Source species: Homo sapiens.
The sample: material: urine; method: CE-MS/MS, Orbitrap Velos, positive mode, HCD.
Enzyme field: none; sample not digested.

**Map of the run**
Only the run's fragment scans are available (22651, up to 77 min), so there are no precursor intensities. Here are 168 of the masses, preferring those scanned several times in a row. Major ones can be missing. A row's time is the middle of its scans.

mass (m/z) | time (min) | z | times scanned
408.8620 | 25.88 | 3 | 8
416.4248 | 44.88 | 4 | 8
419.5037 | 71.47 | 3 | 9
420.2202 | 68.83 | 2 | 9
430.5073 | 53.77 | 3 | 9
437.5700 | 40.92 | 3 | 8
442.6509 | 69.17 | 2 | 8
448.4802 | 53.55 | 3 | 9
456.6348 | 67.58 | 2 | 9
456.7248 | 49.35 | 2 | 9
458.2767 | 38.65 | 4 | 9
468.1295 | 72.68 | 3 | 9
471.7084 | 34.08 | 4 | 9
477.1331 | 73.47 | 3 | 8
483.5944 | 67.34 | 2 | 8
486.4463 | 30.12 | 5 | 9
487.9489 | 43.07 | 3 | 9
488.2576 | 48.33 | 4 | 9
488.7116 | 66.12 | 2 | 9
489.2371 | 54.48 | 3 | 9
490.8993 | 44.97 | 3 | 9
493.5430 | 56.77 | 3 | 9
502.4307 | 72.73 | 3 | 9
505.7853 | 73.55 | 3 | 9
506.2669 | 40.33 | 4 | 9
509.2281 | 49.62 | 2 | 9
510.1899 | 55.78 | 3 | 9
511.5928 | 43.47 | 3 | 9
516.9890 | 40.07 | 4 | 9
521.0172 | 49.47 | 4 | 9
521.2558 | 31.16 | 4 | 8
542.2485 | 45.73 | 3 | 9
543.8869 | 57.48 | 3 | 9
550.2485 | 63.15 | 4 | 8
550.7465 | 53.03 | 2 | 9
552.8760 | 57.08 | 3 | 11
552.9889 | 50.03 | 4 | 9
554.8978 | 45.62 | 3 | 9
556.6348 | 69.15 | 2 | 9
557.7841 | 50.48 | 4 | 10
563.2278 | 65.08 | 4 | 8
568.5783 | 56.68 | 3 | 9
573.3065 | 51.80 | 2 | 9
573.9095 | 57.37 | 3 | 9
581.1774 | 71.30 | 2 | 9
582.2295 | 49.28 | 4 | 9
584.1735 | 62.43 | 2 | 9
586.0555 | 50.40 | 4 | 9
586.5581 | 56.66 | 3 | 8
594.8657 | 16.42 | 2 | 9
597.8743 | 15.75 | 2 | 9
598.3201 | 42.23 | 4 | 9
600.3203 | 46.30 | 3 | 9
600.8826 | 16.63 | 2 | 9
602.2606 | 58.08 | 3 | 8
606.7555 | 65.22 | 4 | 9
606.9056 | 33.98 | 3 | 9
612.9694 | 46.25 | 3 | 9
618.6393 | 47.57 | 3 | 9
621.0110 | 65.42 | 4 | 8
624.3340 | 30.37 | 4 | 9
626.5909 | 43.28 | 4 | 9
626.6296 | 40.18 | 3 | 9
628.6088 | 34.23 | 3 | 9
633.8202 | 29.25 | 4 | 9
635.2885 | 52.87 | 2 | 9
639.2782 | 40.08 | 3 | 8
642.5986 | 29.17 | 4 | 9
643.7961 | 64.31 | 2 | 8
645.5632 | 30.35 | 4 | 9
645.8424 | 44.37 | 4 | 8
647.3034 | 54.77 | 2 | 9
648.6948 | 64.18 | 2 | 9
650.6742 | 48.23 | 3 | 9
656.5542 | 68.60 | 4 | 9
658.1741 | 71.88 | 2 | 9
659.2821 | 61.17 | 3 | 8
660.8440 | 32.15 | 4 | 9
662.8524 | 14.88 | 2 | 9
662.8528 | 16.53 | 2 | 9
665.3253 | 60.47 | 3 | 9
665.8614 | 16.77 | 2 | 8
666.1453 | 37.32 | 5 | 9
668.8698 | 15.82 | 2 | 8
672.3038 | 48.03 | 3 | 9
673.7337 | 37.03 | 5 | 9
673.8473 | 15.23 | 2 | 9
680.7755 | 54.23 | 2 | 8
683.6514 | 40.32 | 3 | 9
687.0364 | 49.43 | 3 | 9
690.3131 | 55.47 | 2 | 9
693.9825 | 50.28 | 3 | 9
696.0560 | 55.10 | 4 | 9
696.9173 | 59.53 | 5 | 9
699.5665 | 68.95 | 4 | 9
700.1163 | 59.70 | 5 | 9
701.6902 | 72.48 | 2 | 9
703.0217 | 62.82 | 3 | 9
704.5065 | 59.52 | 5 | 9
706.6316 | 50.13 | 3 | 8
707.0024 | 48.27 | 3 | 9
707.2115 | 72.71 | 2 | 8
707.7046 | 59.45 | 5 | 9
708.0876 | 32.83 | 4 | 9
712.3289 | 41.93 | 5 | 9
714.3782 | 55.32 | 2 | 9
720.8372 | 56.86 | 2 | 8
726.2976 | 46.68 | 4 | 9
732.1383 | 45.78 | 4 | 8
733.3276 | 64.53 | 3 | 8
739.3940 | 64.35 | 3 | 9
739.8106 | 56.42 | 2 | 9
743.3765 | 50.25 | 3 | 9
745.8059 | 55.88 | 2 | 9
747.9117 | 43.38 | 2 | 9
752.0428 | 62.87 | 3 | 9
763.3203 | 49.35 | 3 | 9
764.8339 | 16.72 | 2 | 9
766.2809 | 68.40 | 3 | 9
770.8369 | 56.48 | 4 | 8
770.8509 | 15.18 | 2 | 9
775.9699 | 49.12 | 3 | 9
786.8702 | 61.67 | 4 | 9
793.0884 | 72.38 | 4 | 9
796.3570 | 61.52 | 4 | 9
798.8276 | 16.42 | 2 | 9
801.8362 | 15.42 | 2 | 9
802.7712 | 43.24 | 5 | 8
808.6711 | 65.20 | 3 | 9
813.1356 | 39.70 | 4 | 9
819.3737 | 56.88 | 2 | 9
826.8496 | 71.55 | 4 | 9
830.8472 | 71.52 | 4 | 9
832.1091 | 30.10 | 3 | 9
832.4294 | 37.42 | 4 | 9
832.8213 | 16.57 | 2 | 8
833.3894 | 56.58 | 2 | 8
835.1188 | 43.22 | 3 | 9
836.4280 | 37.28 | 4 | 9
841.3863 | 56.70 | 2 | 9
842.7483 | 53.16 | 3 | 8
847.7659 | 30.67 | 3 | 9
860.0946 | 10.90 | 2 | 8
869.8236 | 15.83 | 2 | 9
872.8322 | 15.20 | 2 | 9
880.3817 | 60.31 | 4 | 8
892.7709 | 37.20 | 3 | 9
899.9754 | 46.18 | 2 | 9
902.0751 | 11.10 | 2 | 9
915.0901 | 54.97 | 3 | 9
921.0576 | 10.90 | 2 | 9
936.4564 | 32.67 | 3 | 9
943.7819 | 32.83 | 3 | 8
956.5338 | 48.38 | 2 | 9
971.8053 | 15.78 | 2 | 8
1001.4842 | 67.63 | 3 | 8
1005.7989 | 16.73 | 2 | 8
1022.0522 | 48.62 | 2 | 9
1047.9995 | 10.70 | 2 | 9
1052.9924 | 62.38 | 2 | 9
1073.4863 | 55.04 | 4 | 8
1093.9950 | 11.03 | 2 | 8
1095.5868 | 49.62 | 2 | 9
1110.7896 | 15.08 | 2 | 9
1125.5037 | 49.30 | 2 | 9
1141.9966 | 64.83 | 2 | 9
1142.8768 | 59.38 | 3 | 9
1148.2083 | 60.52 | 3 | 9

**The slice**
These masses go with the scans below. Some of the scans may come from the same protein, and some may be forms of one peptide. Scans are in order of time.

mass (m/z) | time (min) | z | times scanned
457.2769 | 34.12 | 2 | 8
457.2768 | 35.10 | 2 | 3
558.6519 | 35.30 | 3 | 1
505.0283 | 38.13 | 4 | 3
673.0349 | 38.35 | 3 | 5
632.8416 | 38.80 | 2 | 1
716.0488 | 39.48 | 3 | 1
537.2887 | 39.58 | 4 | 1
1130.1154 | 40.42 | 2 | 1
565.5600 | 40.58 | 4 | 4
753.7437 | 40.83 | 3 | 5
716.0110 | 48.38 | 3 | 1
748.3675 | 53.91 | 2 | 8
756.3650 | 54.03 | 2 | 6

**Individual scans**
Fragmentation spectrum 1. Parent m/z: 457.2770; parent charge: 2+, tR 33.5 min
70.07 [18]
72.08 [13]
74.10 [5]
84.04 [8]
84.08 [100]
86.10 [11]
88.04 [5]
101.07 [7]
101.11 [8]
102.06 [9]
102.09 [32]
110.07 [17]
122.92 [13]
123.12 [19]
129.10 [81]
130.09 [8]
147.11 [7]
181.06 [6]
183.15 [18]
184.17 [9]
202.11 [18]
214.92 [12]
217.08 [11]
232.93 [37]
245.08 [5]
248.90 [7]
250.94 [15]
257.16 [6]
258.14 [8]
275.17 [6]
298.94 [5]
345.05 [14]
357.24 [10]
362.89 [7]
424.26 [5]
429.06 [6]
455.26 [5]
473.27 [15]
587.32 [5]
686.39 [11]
What each peak is:
70.07 imm P
72.08 imm V
84.04 imm Q-NH3
84.08 imm K-NH3
101.07 imm Q
101.11 a1+
129.10 y1-H2O+
130.09 y1-NH3+
147.11 y1+
257.16 y2-H2O+
258.14 y2-NH3+
275.17 y2+
424.26 b4-NH3+
455.26 y4-H2O+
473.27 y4+
587.32 y5+
686.39 y6+
Best candidate: KVVNPTQK, probability 98%
Source protein: Alpha-1-antitrypsin (SERPINA1, P01009) (or a close relative)

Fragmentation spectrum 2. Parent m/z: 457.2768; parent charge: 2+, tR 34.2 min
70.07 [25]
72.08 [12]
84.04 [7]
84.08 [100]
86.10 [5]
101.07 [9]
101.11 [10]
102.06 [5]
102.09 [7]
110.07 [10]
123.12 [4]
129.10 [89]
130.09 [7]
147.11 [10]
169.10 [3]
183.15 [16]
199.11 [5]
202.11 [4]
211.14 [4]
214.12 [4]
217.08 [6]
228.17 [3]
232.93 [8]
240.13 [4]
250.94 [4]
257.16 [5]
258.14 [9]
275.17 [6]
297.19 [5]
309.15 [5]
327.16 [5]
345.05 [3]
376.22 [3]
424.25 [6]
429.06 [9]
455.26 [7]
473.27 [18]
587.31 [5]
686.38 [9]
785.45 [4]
Same precursor as scan 1. Shared peaks include that scan's y1+, y2+, y4+, y5+ and y6+.
What each peak is:
70.07 imm P
72.08 imm V
84.04 imm Q-NH3
84.08 imm K-NH3
101.07 imm Q
101.11 a1+
129.10 y1-H2O+
130.09 y1-NH3+
147.11 y1+
211.14 b2-NH3+
228.17 b2+
257.16 y2-H2O+
258.14 y2-NH3+
275.17 y2+
309.15 int(PTQ-H2O)
327.16 int(PTQ)
376.22 y3+
424.25 b4-NH3+
455.26 y4-H2O+
473.27 y4+
587.31 y5+
686.38 y6+
785.45 y7+
Best candidate: KVVNPTQK, probability 99%
Source protein: Alpha-1-antitrypsin (SERPINA1, P01009) (or a close relative)

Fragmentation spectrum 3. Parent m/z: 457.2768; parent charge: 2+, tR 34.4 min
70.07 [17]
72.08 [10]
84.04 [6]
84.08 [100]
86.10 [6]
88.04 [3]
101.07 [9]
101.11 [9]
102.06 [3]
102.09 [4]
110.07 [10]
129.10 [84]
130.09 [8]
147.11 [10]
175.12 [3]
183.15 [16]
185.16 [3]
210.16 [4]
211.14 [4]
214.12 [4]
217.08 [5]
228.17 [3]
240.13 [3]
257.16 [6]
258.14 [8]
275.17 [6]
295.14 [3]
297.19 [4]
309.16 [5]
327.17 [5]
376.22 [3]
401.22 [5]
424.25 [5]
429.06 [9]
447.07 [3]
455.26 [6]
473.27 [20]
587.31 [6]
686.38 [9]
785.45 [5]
Same precursor as scan 2 and at about the same time. Shared peaks include scan 2's b2+, y1+, y2+, y3+, y4+, y5+, y6+ and y7+.
What each peak is:
70.07 imm P
72.08 imm V
84.04 imm Q-NH3
84.08 imm K-NH3
101.07 imm Q
101.11 a1+
129.10 y1-H2O+
130.09 y1-NH3+
147.11 y1+
210.16 b2-H2O+
211.14 b2-NH3+
228.17 b2+
257.16 y2-H2O+
258.14 y2-NH3+
275.17 y2+
309.16 int(PTQ-H2O)
327.17 int(PTQ)
376.22 y3+
424.25 b4-NH3+
455.26 y4-H2O+
473.27 y4+
587.31 y5+
686.38 y6+
785.45 y7+
Best candidate: KVVNPTQK, probability 99%
Source protein: Alpha-1-antitrypsin (SERPINA1, P01009) (or a close relative)

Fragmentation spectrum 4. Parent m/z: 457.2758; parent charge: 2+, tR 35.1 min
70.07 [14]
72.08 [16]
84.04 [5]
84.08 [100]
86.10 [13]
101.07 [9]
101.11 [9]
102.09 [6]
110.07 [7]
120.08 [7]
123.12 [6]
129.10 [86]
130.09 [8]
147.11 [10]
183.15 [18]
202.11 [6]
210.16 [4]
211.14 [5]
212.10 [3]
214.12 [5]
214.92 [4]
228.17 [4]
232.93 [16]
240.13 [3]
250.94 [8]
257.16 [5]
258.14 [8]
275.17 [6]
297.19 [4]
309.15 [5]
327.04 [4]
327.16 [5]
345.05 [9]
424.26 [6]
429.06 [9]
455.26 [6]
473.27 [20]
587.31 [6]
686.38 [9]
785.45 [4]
The same precursor as scan 2. The peaks in common include scan 2's b2+, y1+, y2+, y4+, y5+, y6+ and y7+.
What each peak is:
70.07 imm P
72.08 imm V
84.04 imm Q-NH3
84.08 imm K-NH3
101.07 imm Q
101.11 a1+
129.10 y1-H2O+
130.09 y1-NH3+
147.11 y1+
210.16 b2-H2O+
211.14 b2-NH3+
228.17 b2+
257.16 y2-H2O+
258.14 y2-NH3+
275.17 y2+
309.15 int(PTQ-H2O)
327.16 int(PTQ)
424.26 b4-NH3+
455.26 y4-H2O+
473.27 y4+
587.31 y5+
686.38 y6+
785.45 y7+
Best candidate: KVVNPTQK, probability 99%
Source protein: Alpha-1-antitrypsin (SERPINA1, P01009) (or a close relative)

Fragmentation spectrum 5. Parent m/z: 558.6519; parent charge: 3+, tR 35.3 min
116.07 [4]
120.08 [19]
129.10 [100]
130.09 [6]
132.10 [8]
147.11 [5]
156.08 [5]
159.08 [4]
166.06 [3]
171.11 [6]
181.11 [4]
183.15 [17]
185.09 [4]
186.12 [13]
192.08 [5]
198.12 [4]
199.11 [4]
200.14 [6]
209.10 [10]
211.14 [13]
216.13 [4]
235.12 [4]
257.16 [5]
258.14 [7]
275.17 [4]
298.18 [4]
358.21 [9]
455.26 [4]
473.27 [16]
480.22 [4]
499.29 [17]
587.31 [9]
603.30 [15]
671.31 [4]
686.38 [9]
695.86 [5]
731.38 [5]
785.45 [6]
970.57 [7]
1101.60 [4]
Against scan 1, the neutral mass is about 760.39 Da heavier. Recurring here: scan 1's y1+, y2+, y4+, y5+ and y6+.
What each peak is:
120.08 imm F
129.10 y1-H2O+
130.09 y1-NH3+
147.11 y1+
198.12 b2-H2O+
199.11 b2-NH3+
216.13 b2+
257.16 y2-H2O+
258.14 y2-NH3+
275.17 y2+
298.18 int(SPL)
358.21 y3-H2O+
455.26 y4-H2O+
473.27 y4+
587.31 y5+
686.38 y6+
785.45 y7+
970.57 y9+
1101.60 y10+
Best candidate: KSPLFMGKVVNPTQK, probability 99%
Source protein: Alpha-1-antitrypsin (SERPINA1, P01009)

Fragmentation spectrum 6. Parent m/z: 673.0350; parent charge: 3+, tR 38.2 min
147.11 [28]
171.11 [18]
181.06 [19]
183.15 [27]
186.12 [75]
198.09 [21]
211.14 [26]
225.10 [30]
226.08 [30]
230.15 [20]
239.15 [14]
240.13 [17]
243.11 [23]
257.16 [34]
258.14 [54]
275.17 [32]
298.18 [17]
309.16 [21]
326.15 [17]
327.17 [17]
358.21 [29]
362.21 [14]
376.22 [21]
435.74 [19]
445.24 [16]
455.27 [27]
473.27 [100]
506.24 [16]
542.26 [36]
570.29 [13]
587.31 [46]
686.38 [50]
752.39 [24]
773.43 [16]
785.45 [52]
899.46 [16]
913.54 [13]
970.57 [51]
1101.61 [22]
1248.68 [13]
Compared with scan 5, the neutral mass is about 343.15 Da heavier. Shared peaks include scan 5's y1+, y2+, y4+, y5+, y6+, y7+, y9+ and y10+.
What each peak is:
147.11 y1+
183.15 int(PL-CO)
186.12 int(GK)
211.14 int(PL)
225.10 b2-H2O+
226.08 b2-NH3+
230.15 int(TK)
243.11 b2+
257.16 y2-H2O+
258.14 y2-NH3+
275.17 y2+
298.18 int(SPL)
309.16 int(PTQ-H2O)
326.15 b3-H2O+
327.17 int(PTQ)
358.21 y3-H2O+
376.22 y3+
445.24 int(SPLF)
455.27 y4-H2O+
473.27 y4+
542.26 b5-NH3+
570.29 y5-NH3+
587.31 y5+
686.38 y6+
752.39 b7-NH3+
773.43 y14++
785.45 y7+
899.46 b8-NH3+
913.54 y8+
970.57 y9+
1101.61 y10+
1248.68 y11+
Best candidate: QNTKSPLFMGKVVNPTQK, probability 99%
Source protein: Alpha-1-antitrypsin (SERPINA1, P01009)

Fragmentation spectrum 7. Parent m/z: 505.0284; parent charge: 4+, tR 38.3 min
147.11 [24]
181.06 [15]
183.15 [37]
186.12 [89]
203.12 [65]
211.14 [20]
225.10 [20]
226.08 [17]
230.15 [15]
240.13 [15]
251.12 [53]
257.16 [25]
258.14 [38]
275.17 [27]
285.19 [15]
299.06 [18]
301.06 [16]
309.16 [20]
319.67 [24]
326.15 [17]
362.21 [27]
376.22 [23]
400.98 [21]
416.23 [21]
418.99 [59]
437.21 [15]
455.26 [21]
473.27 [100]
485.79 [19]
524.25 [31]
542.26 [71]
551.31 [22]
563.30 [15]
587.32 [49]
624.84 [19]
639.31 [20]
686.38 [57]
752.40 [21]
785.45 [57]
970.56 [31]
The same neutral mass as scan 6, in a different charge state and at about the same time. Recurring here: scan 6's y1+, y2+, y3+, y4+, y5+, y6+, y7+ and y9+.
What each peak is:
147.11 y1+
183.15 int(PL-CO)
186.12 int(GK)
211.14 int(PL)
225.10 b2-H2O+
226.08 b2-NH3+
230.15 int(TK)
257.16 y2-H2O+
258.14 y2-NH3+
275.17 y2+
285.19 int(GKV)
319.67 b6-H2O++
326.15 b3-H2O+
376.22 y3+
416.23 int(MGKV)
455.26 y4-H2O+
473.27 y4+
485.79 y9++
542.26 b5-NH3+
551.31 y10++
587.32 y5+
624.84 y11++
639.31 b6-NH3+
686.38 y6+
752.40 b7-NH3+
785.45 y7+
970.56 y9+
Best candidate: QNTKSPLFMGKVVNPTQK, probability 99%
Source protein: Alpha-1-antitrypsin (SERPINA1, P01009)

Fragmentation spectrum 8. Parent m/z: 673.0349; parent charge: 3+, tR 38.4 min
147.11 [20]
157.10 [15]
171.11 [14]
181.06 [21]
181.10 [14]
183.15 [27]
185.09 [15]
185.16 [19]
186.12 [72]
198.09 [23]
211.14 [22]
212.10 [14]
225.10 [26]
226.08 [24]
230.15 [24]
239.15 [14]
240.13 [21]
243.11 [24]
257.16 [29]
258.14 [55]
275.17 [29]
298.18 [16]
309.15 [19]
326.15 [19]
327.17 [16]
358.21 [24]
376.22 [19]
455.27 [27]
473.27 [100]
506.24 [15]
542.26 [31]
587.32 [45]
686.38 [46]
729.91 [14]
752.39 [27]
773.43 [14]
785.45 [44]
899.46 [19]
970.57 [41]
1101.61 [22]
Same precursor as scan 6 and at about the same time. Shared peaks include scan 6's y3+, y4+, y5+, y6+, y7+, y9+, y10+ and y14++.
What each peak is:
147.11 y1+
157.10 int(SP-CO)
183.15 int(PL-CO)
185.09 int(SP)
186.12 int(GK)
211.14 int(PL)
212.10 int(NP)
225.10 b2-H2O+
226.08 b2-NH3+
230.15 int(TK)
243.11 b2+
257.16 y2-H2O+
258.14 y2-NH3+
275.17 y2+
298.18 int(SPL)
309.15 int(PTQ-H2O)
326.15 b3-H2O+
327.17 int(PTQ)
358.21 y3-H2O+
376.22 y3+
473.27 y4+
542.26 b5-NH3+
587.32 y5+
686.38 y6+
729.91 y13++
752.39 b7-NH3+
773.43 y14++
785.45 y7+
899.46 b8-NH3+
970.57 y9+
1101.61 y10+
Best candidate: QNTKSPLFMGKVVNPTQK, probability 99%
Source protein: Alpha-1-antitrypsin (SERPINA1, P01009)

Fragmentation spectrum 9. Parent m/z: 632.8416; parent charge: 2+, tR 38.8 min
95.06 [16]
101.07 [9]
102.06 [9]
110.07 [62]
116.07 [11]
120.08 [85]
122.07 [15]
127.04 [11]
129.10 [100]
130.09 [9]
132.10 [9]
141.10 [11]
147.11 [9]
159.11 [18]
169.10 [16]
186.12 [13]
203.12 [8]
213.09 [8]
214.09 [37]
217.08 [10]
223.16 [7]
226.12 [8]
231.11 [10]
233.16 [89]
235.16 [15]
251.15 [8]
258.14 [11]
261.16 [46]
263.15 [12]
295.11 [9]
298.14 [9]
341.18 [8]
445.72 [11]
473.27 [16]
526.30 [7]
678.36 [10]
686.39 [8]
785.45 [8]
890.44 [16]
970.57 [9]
Against scan 1, this peptide measures about 351.13 Da heavier. Recurring here: that scan's y1+, y4+ and y6+.
What each peak is:
101.07 imm Q
120.08 imm F
129.10 y1-H2O+
130.09 y1-NH3+
147.11 y1+
231.11 b2-CH4SO+
258.14 y2-NH3+
295.11 b2+
473.27 y4+
678.36 b6+
686.39 y6+
785.45 y7+
970.57 y9+
Best candidate: FM(ox)GKVVNPTQK, probability 95%
Source protein: Alpha-1-antitrypsin (SERPINA1, P01009)

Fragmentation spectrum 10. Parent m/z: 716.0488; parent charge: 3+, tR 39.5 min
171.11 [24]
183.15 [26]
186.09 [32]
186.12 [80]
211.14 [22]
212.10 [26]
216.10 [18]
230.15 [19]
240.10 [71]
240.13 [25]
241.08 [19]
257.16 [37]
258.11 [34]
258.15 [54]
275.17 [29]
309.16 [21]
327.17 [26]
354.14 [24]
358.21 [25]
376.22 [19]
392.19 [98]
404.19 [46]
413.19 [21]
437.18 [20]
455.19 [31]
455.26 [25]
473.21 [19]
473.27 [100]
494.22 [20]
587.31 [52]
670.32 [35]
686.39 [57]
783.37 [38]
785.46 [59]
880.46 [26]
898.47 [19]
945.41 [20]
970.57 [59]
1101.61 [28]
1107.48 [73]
Against scan 7, this peptide measures about 129.04 Da heavier. Shared peaks include scan 7's y2+, y3+, y4+, y5+, y6+, y7+ and y9+.
What each peak is:
183.15 int(PL-CO)
186.12 int(GK)
211.14 int(PL)
212.10 int(NP)
216.10 int(NT)
230.15 int(TK)
240.10 b2-H2O+
241.08 b2-NH3+
257.16 y2-H2O+
258.11 b2+
258.15 y2-NH3+
275.17 y2+
309.16 int(PTQ-H2O)
327.17 int(PTQ)
354.14 b3-H2O+
358.21 y3-H2O+
376.22 y3+
455.19 b4-H2O+
455.26 y4-H2O+
473.27 y4+
587.31 y5+
670.32 b6-H2O+
686.39 y6+
785.46 y7+
880.46 b8-H2O+
898.47 b8+
970.57 y9+
1101.61 y10+
Best candidate: EQNTKSPLFMGKVVNPTQK, probability 99%
Source protein: Alpha-1-antitrypsin (SERPINA1, P01009)

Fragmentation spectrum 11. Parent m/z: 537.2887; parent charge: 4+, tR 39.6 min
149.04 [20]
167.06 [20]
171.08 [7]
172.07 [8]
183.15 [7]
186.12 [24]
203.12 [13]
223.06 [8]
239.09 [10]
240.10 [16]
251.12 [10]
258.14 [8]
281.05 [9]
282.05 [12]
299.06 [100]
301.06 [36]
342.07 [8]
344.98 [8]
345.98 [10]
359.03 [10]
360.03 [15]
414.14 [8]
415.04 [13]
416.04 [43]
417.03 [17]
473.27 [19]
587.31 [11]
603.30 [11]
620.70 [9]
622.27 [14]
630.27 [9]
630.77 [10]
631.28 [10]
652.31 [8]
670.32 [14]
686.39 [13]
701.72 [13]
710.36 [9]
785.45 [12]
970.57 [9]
Same neutral mass as scan 10, in a different charge state and at about the same time. Shared peaks include scan 10's y4+, y5+, y6+, y7+ and y9+.
What each peak is:
240.10 b2-H2O+
258.14 y2-NH3+
473.27 y4+
587.31 y5+
670.32 b6-H2O+
686.39 y6+
785.45 y7+
970.57 y9+
Best candidate: EQNTKSPLFMGKVVNPTQK, probability 90%
Source protein: Alpha-1-antitrypsin (SERPINA1, P01009)

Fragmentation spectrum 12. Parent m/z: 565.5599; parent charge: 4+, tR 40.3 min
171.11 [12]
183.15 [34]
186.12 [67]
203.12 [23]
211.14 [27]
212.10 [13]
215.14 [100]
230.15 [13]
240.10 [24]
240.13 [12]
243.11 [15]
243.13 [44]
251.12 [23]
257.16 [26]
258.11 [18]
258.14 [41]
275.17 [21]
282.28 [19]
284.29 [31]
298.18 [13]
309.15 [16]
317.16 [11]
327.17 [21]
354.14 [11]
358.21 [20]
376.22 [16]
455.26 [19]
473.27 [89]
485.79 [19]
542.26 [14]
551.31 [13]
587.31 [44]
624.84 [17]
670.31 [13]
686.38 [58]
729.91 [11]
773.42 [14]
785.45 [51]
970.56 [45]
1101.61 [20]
Against scan 11, this peptide measures about 113.08 Da heavier. Recurring here: that scan's y4+, y5+, y6+, y7+ and y9+.
What each peak is:
183.15 int(PL-CO)
186.12 int(GK)
211.14 int(PL)
212.10 int(NP)
215.14 a2+
230.15 int(TK)
240.10 int(EQ-H2O)
243.11 int(QN)
243.13 b2+
257.16 y2-H2O+
258.11 int(EQ)
258.14 y2-NH3+
275.17 y2+
298.18 int(SPL)
317.16 int(MGK)
327.17 int(PTQ)
358.21 y3-H2O+
376.22 y3+
455.26 y4-H2O+
473.27 y4+
485.79 y9++
551.31 y10++
587.31 y5+
624.84 y11++
686.38 y6+
729.91 y13++
773.42 y14++
785.45 y7+
970.56 y9+
1101.61 y10+
Best candidate: IEQNTKSPLFMGKVVNPTQK, probability 99%
Source protein: Alpha-1-antitrypsin (SERPINA1, P01009)

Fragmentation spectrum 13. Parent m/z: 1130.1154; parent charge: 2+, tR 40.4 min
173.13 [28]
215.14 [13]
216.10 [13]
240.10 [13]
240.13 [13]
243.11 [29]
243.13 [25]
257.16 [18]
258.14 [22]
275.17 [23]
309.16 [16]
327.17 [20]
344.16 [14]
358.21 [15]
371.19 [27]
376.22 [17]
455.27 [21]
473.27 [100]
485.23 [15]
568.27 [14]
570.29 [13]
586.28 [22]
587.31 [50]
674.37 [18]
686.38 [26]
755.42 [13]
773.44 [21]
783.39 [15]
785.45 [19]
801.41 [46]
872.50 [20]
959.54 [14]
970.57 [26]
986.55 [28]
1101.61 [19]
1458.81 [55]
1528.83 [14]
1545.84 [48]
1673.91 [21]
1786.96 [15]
Same neutral mass as scan 12, in a different charge state and at about the same time. The peaks in common include that scan's y2+, y3+, y4+, y5+, y6+, y7+, y9+ and y10+.
What each peak is:
215.14 a2+
216.10 int(NT)
243.11 int(QN)
243.13 b2+
257.16 y2-H2O+
258.14 y2-NH3+
275.17 y2+
309.16 int(PTQ-H2O)
327.17 int(PTQ)
344.16 int(QNT)
358.21 y3-H2O+
371.19 b3+
376.22 y3+
473.27 y4+
485.23 b4+
568.27 b5-H2O+
570.29 y5-NH3+
586.28 b5+
587.31 y5+
674.37 int(PLFMGK)
686.38 y6+
783.39 b7-H2O+
785.45 y7+
801.41 b7+
970.57 y9+
1101.61 y10+
1458.81 y13+
1528.83 y14-NH3+
1545.84 y14+
1786.96 b16+
Best candidate: IEQNTKSPLFMGKVVNPTQK, probability 99%
Source protein: Alpha-1-antitrypsin (SERPINA1, P01009)

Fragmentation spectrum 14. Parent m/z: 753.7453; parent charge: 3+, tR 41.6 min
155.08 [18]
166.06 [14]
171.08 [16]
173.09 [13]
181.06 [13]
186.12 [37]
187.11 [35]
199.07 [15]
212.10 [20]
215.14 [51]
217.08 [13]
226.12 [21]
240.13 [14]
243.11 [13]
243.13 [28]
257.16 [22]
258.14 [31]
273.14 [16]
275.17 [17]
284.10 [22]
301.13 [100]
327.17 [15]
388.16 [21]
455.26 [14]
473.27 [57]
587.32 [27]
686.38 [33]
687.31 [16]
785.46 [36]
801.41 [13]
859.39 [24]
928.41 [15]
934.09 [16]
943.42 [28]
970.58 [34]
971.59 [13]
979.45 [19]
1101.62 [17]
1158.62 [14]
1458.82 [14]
Same neutral mass as scan 13, at another charge. The peaks in common include that scan's y2+, y4+, y5+, y6+, y7+, y9+, y10+ and y13+.
What each peak is:
186.12 int(GK)
212.10 int(NP)
215.14 a2+
243.11 int(QN)
243.13 b2+
257.16 y2-H2O+
258.14 y2-NH3+
275.17 y2+
327.17 int(PTQ)
455.26 y4-H2O+
473.27 y4+
587.32 y5+
686.38 y6+
785.46 y7+
801.41 b7+
970.58 y9+
1101.62 y10+
1158.62 b10+
1458.82 y13+
Best candidate: IEQNTKSPLFMGKVVNPTQK, probability 90%
Source protein: Alpha-1-antitrypsin (SERPINA1, P01009)

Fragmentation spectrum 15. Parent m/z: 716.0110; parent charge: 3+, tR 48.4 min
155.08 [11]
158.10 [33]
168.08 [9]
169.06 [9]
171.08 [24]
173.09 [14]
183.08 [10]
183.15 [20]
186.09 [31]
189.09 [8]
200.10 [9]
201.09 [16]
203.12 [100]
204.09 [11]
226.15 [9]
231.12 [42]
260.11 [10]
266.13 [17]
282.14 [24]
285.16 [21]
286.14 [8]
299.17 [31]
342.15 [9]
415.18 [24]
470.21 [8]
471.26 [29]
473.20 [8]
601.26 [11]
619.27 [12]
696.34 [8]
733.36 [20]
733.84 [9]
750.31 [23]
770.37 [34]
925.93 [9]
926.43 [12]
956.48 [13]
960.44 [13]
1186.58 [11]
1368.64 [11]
What each peak is:
203.12 a2+
231.12 b2+
260.11 y2-H2O+
299.17 int(GQL)
342.15 int(GFH)
415.18 y3+
470.21 int(GFHQ)
473.20 int(MGFH)
619.27 y5+
750.31 y6+
960.44 y8+
1186.58 b11+
Best candidate: MVVGQLKADEDPIMGFHQM, probability 90%
Source protein: Nuclear transport factor 2 (NUTF2, P61970)

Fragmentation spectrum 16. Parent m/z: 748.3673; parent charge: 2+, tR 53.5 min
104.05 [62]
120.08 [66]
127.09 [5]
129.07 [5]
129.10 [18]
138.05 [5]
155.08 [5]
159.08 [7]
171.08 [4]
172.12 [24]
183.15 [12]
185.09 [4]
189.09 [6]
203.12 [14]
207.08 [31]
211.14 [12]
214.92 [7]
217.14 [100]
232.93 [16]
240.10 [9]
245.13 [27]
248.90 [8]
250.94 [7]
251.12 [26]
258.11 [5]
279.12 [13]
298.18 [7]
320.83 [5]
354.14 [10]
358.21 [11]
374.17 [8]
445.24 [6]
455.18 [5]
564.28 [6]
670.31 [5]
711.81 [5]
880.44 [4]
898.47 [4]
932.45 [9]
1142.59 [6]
What each peak is:
104.05 imm M
120.08 imm F
183.15 int(PL-CO)
185.09 int(SP)
207.08 y2+
211.14 int(PL)
217.14 a2+
240.10 int(EQ-H2O)
245.13 b2+
251.12 int(FM-CO)
258.11 int(EQ)
279.12 int(FM)
298.18 int(SPL)
354.14 y3+
358.21 int(PLF)
374.17 b3+
445.24 int(SPLF)
564.28 y5+
932.45 b8+
1142.59 b10+
Best candidate: MIEQNTKSPLFMG, probability 99%
Source protein: Alpha-1-antitrypsin (SERPINA1, P01009)

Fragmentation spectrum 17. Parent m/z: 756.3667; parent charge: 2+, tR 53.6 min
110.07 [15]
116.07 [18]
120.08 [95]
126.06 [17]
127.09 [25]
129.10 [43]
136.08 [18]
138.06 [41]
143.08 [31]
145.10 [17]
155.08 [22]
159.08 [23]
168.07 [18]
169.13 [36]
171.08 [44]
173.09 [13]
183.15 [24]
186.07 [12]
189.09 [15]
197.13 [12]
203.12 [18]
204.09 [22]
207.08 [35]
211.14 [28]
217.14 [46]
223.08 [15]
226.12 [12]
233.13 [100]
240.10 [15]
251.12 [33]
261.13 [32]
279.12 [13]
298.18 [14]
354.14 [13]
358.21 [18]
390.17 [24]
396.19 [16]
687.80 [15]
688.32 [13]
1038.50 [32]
Relative to scan 16, this peptide measures about 16.00 Da heavier. Recurring here: that scan's y2+ and y3+. Shifted by that mass: scan 16's b2+ to 261.13, b3+ to 390.17.
What each peak is:
120.08 imm F
197.13 b2-CH4SO+
207.08 y2+
233.13 a2+
261.13 b2+
298.18 int(SPL)
354.14 y3+
358.21 int(PLF)
390.17 b3+
Best candidate: M(ox)IEQNTKSPLFMG, probability 90%
Source protein: Alpha-1-antitrypsin (SERPINA1, P01009)

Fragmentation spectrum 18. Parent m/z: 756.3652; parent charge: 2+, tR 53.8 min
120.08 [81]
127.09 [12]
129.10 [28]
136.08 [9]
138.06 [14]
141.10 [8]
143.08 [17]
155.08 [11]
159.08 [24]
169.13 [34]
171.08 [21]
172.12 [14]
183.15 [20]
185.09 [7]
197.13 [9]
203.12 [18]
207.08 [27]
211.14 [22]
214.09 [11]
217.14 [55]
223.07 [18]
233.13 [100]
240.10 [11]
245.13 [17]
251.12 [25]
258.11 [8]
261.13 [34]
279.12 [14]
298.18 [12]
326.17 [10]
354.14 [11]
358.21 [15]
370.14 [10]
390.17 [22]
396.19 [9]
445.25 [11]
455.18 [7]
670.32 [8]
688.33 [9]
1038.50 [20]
The same precursor as scan 17 and at about the same time. Shared peaks include scan 17's b2+, b3+, y2+ and y3+.
What each peak is:
120.08 imm F
197.13 b2-CH4SO+
207.08 y2+
233.13 a2+
261.13 b2+
298.18 int(SPL)
326.17 b3-CH4SO+
354.14 y3+
358.21 int(PLF)
390.17 b3+
445.25 int(SPLF)
Best candidate: M(ox)IEQNTKSPLFMG, probability 85%; else MIEQNTKSPLFM(ox)G, probability 5%
The site of the modification is ambiguous.
Source protein: Alpha-1-antitrypsin (SERPINA1, P01009)

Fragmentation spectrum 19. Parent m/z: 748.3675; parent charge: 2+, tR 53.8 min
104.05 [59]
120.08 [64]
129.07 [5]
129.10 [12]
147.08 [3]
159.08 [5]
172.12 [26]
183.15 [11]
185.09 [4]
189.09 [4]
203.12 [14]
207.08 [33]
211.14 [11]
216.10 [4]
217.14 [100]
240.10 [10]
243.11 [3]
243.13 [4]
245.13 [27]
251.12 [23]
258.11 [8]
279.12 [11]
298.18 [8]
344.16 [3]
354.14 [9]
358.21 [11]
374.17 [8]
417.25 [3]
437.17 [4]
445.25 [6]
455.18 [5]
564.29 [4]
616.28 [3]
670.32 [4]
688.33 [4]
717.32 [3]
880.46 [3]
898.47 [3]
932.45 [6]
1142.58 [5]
The same precursor as scan 16 and at about the same time. Shared peaks include that scan's b2+, b3+, b8+, b10+, y2+, y3+ and y5+.
What each peak is:
104.05 imm M
120.08 imm F
183.15 int(PL-CO)
185.09 int(SP)
207.08 y2+
211.14 int(PL)
216.10 int(NT)
217.14 a2+
240.10 int(EQ-H2O)
243.11 int(QN)
243.13 int(IE)
245.13 b2+
251.12 int(FM-CO)
258.11 int(EQ)
279.12 int(FM)
298.18 int(SPL)
344.16 int(QNT)
354.14 y3+
358.21 int(PLF)
374.17 b3+
445.25 int(SPLF)
564.29 y5+
616.28 b5+
717.32 b6+
880.46 y8+
932.45 b8+
1142.58 b10+
Best candidate: MIEQNTKSPLFMG, probability 99%
Source protein: Alpha-1-antitrypsin (SERPINA1, P01009)

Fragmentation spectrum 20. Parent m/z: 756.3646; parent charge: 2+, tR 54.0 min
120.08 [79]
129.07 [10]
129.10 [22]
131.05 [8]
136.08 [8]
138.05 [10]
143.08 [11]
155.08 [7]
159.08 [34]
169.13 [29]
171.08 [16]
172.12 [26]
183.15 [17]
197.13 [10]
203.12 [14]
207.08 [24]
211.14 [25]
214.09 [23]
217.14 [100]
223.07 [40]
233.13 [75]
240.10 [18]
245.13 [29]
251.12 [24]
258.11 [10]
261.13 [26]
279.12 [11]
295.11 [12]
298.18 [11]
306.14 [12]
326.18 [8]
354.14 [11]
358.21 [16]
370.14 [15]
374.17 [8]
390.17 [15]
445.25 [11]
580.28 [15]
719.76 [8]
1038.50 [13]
Compared with scan 19, the neutral mass is about 15.99 Da heavier. The peaks in common include scan 19's b2+ and b3+. Moved by the same mass: that scan's y2+ to 223.07, y3+ to 370.14, y5+ to 580.28.
What each peak is:
120.08 imm F
159.08 y2-CH4SO+
217.14 a2+
223.07 y2+
245.13 b2+
298.18 int(SPL)
306.14 y3-CH4SO+
358.21 int(PLF)
370.14 y3+
374.17 b3+
445.25 int(SPLF)
580.28 y5+
Best candidate: MIEQNTKSPLFM(ox)G, probability 90%
Source protein: Alpha-1-antitrypsin (SERPINA1, P01009)

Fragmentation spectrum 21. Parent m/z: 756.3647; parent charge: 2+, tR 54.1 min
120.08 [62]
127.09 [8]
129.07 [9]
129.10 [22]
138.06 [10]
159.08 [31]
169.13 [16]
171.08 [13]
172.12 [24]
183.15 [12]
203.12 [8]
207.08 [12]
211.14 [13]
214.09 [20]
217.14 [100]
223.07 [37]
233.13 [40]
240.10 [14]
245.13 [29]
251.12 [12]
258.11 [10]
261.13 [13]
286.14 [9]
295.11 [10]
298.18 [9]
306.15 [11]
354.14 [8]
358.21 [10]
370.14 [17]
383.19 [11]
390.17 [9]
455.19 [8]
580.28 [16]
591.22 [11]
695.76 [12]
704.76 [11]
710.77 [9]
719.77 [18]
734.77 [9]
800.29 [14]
Same precursor as scan 20 and at about the same time. The peaks in common include that scan's b2+, y2+, y3+ and y5+.
What each peak is:
120.08 imm F
159.08 y2-CH4SO+
217.14 a2+
223.07 y2+
245.13 b2+
298.18 int(SPL)
306.15 y3-CH4SO+
358.21 int(PLF)
370.14 y3+
580.28 y5+
Best candidate: MIEQNTKSPLFM(ox)G, probability 70%; else M(ox)IEQNTKSPLFMG, probability 20%
The site of the modification is ambiguous.
Source protein: Alpha-1-antitrypsin (SERPINA1, P01009)

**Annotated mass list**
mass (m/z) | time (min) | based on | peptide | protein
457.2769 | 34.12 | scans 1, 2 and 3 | KVVNPTQK | SERPINA1 (or a close relative)
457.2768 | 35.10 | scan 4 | KVVNPTQK | SERPINA1 (or a close relative)
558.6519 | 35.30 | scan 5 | KSPLFMGKVVNPTQK | SERPINA1
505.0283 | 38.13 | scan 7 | QNTKSPLFMGKVVNPTQK | SERPINA1
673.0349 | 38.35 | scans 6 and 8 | QNTKSPLFMGKVVNPTQK | SERPINA1
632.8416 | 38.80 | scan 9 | FM(ox)GKVVNPTQK | SERPINA1
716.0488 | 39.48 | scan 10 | EQNTKSPLFMGKVVNPTQK | SERPINA1
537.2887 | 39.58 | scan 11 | EQNTKSPLFMGKVVNPTQK | SERPINA1
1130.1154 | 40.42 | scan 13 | IEQNTKSPLFMGKVVNPTQK | SERPINA1
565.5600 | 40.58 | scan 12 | IEQNTKSPLFMGKVVNPTQK | SERPINA1
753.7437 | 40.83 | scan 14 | IEQNTKSPLFMGKVVNPTQK | SERPINA1
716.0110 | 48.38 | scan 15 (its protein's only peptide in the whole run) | MVVGQLKADEDPIMGFHQM | NUTF2 (rests on one peptide)
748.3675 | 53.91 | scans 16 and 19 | MIEQNTKSPLFMG | SERPINA1
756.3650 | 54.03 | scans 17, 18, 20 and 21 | M(ox)IEQNTKSPLFMG | SERPINA1

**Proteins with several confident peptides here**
- Scans 1, 2, 3, 4, 5, 6, 7, 8, 9, 10, 11, 12, 13, 14, 16, 17, 18, 19, 20 and 21: 7 peptides of Alpha-1-antitrypsin (SERPINA1, P01009). These scans cover residues 398-418 of its 418 residues. 1 of the peptides could also come from a close relative.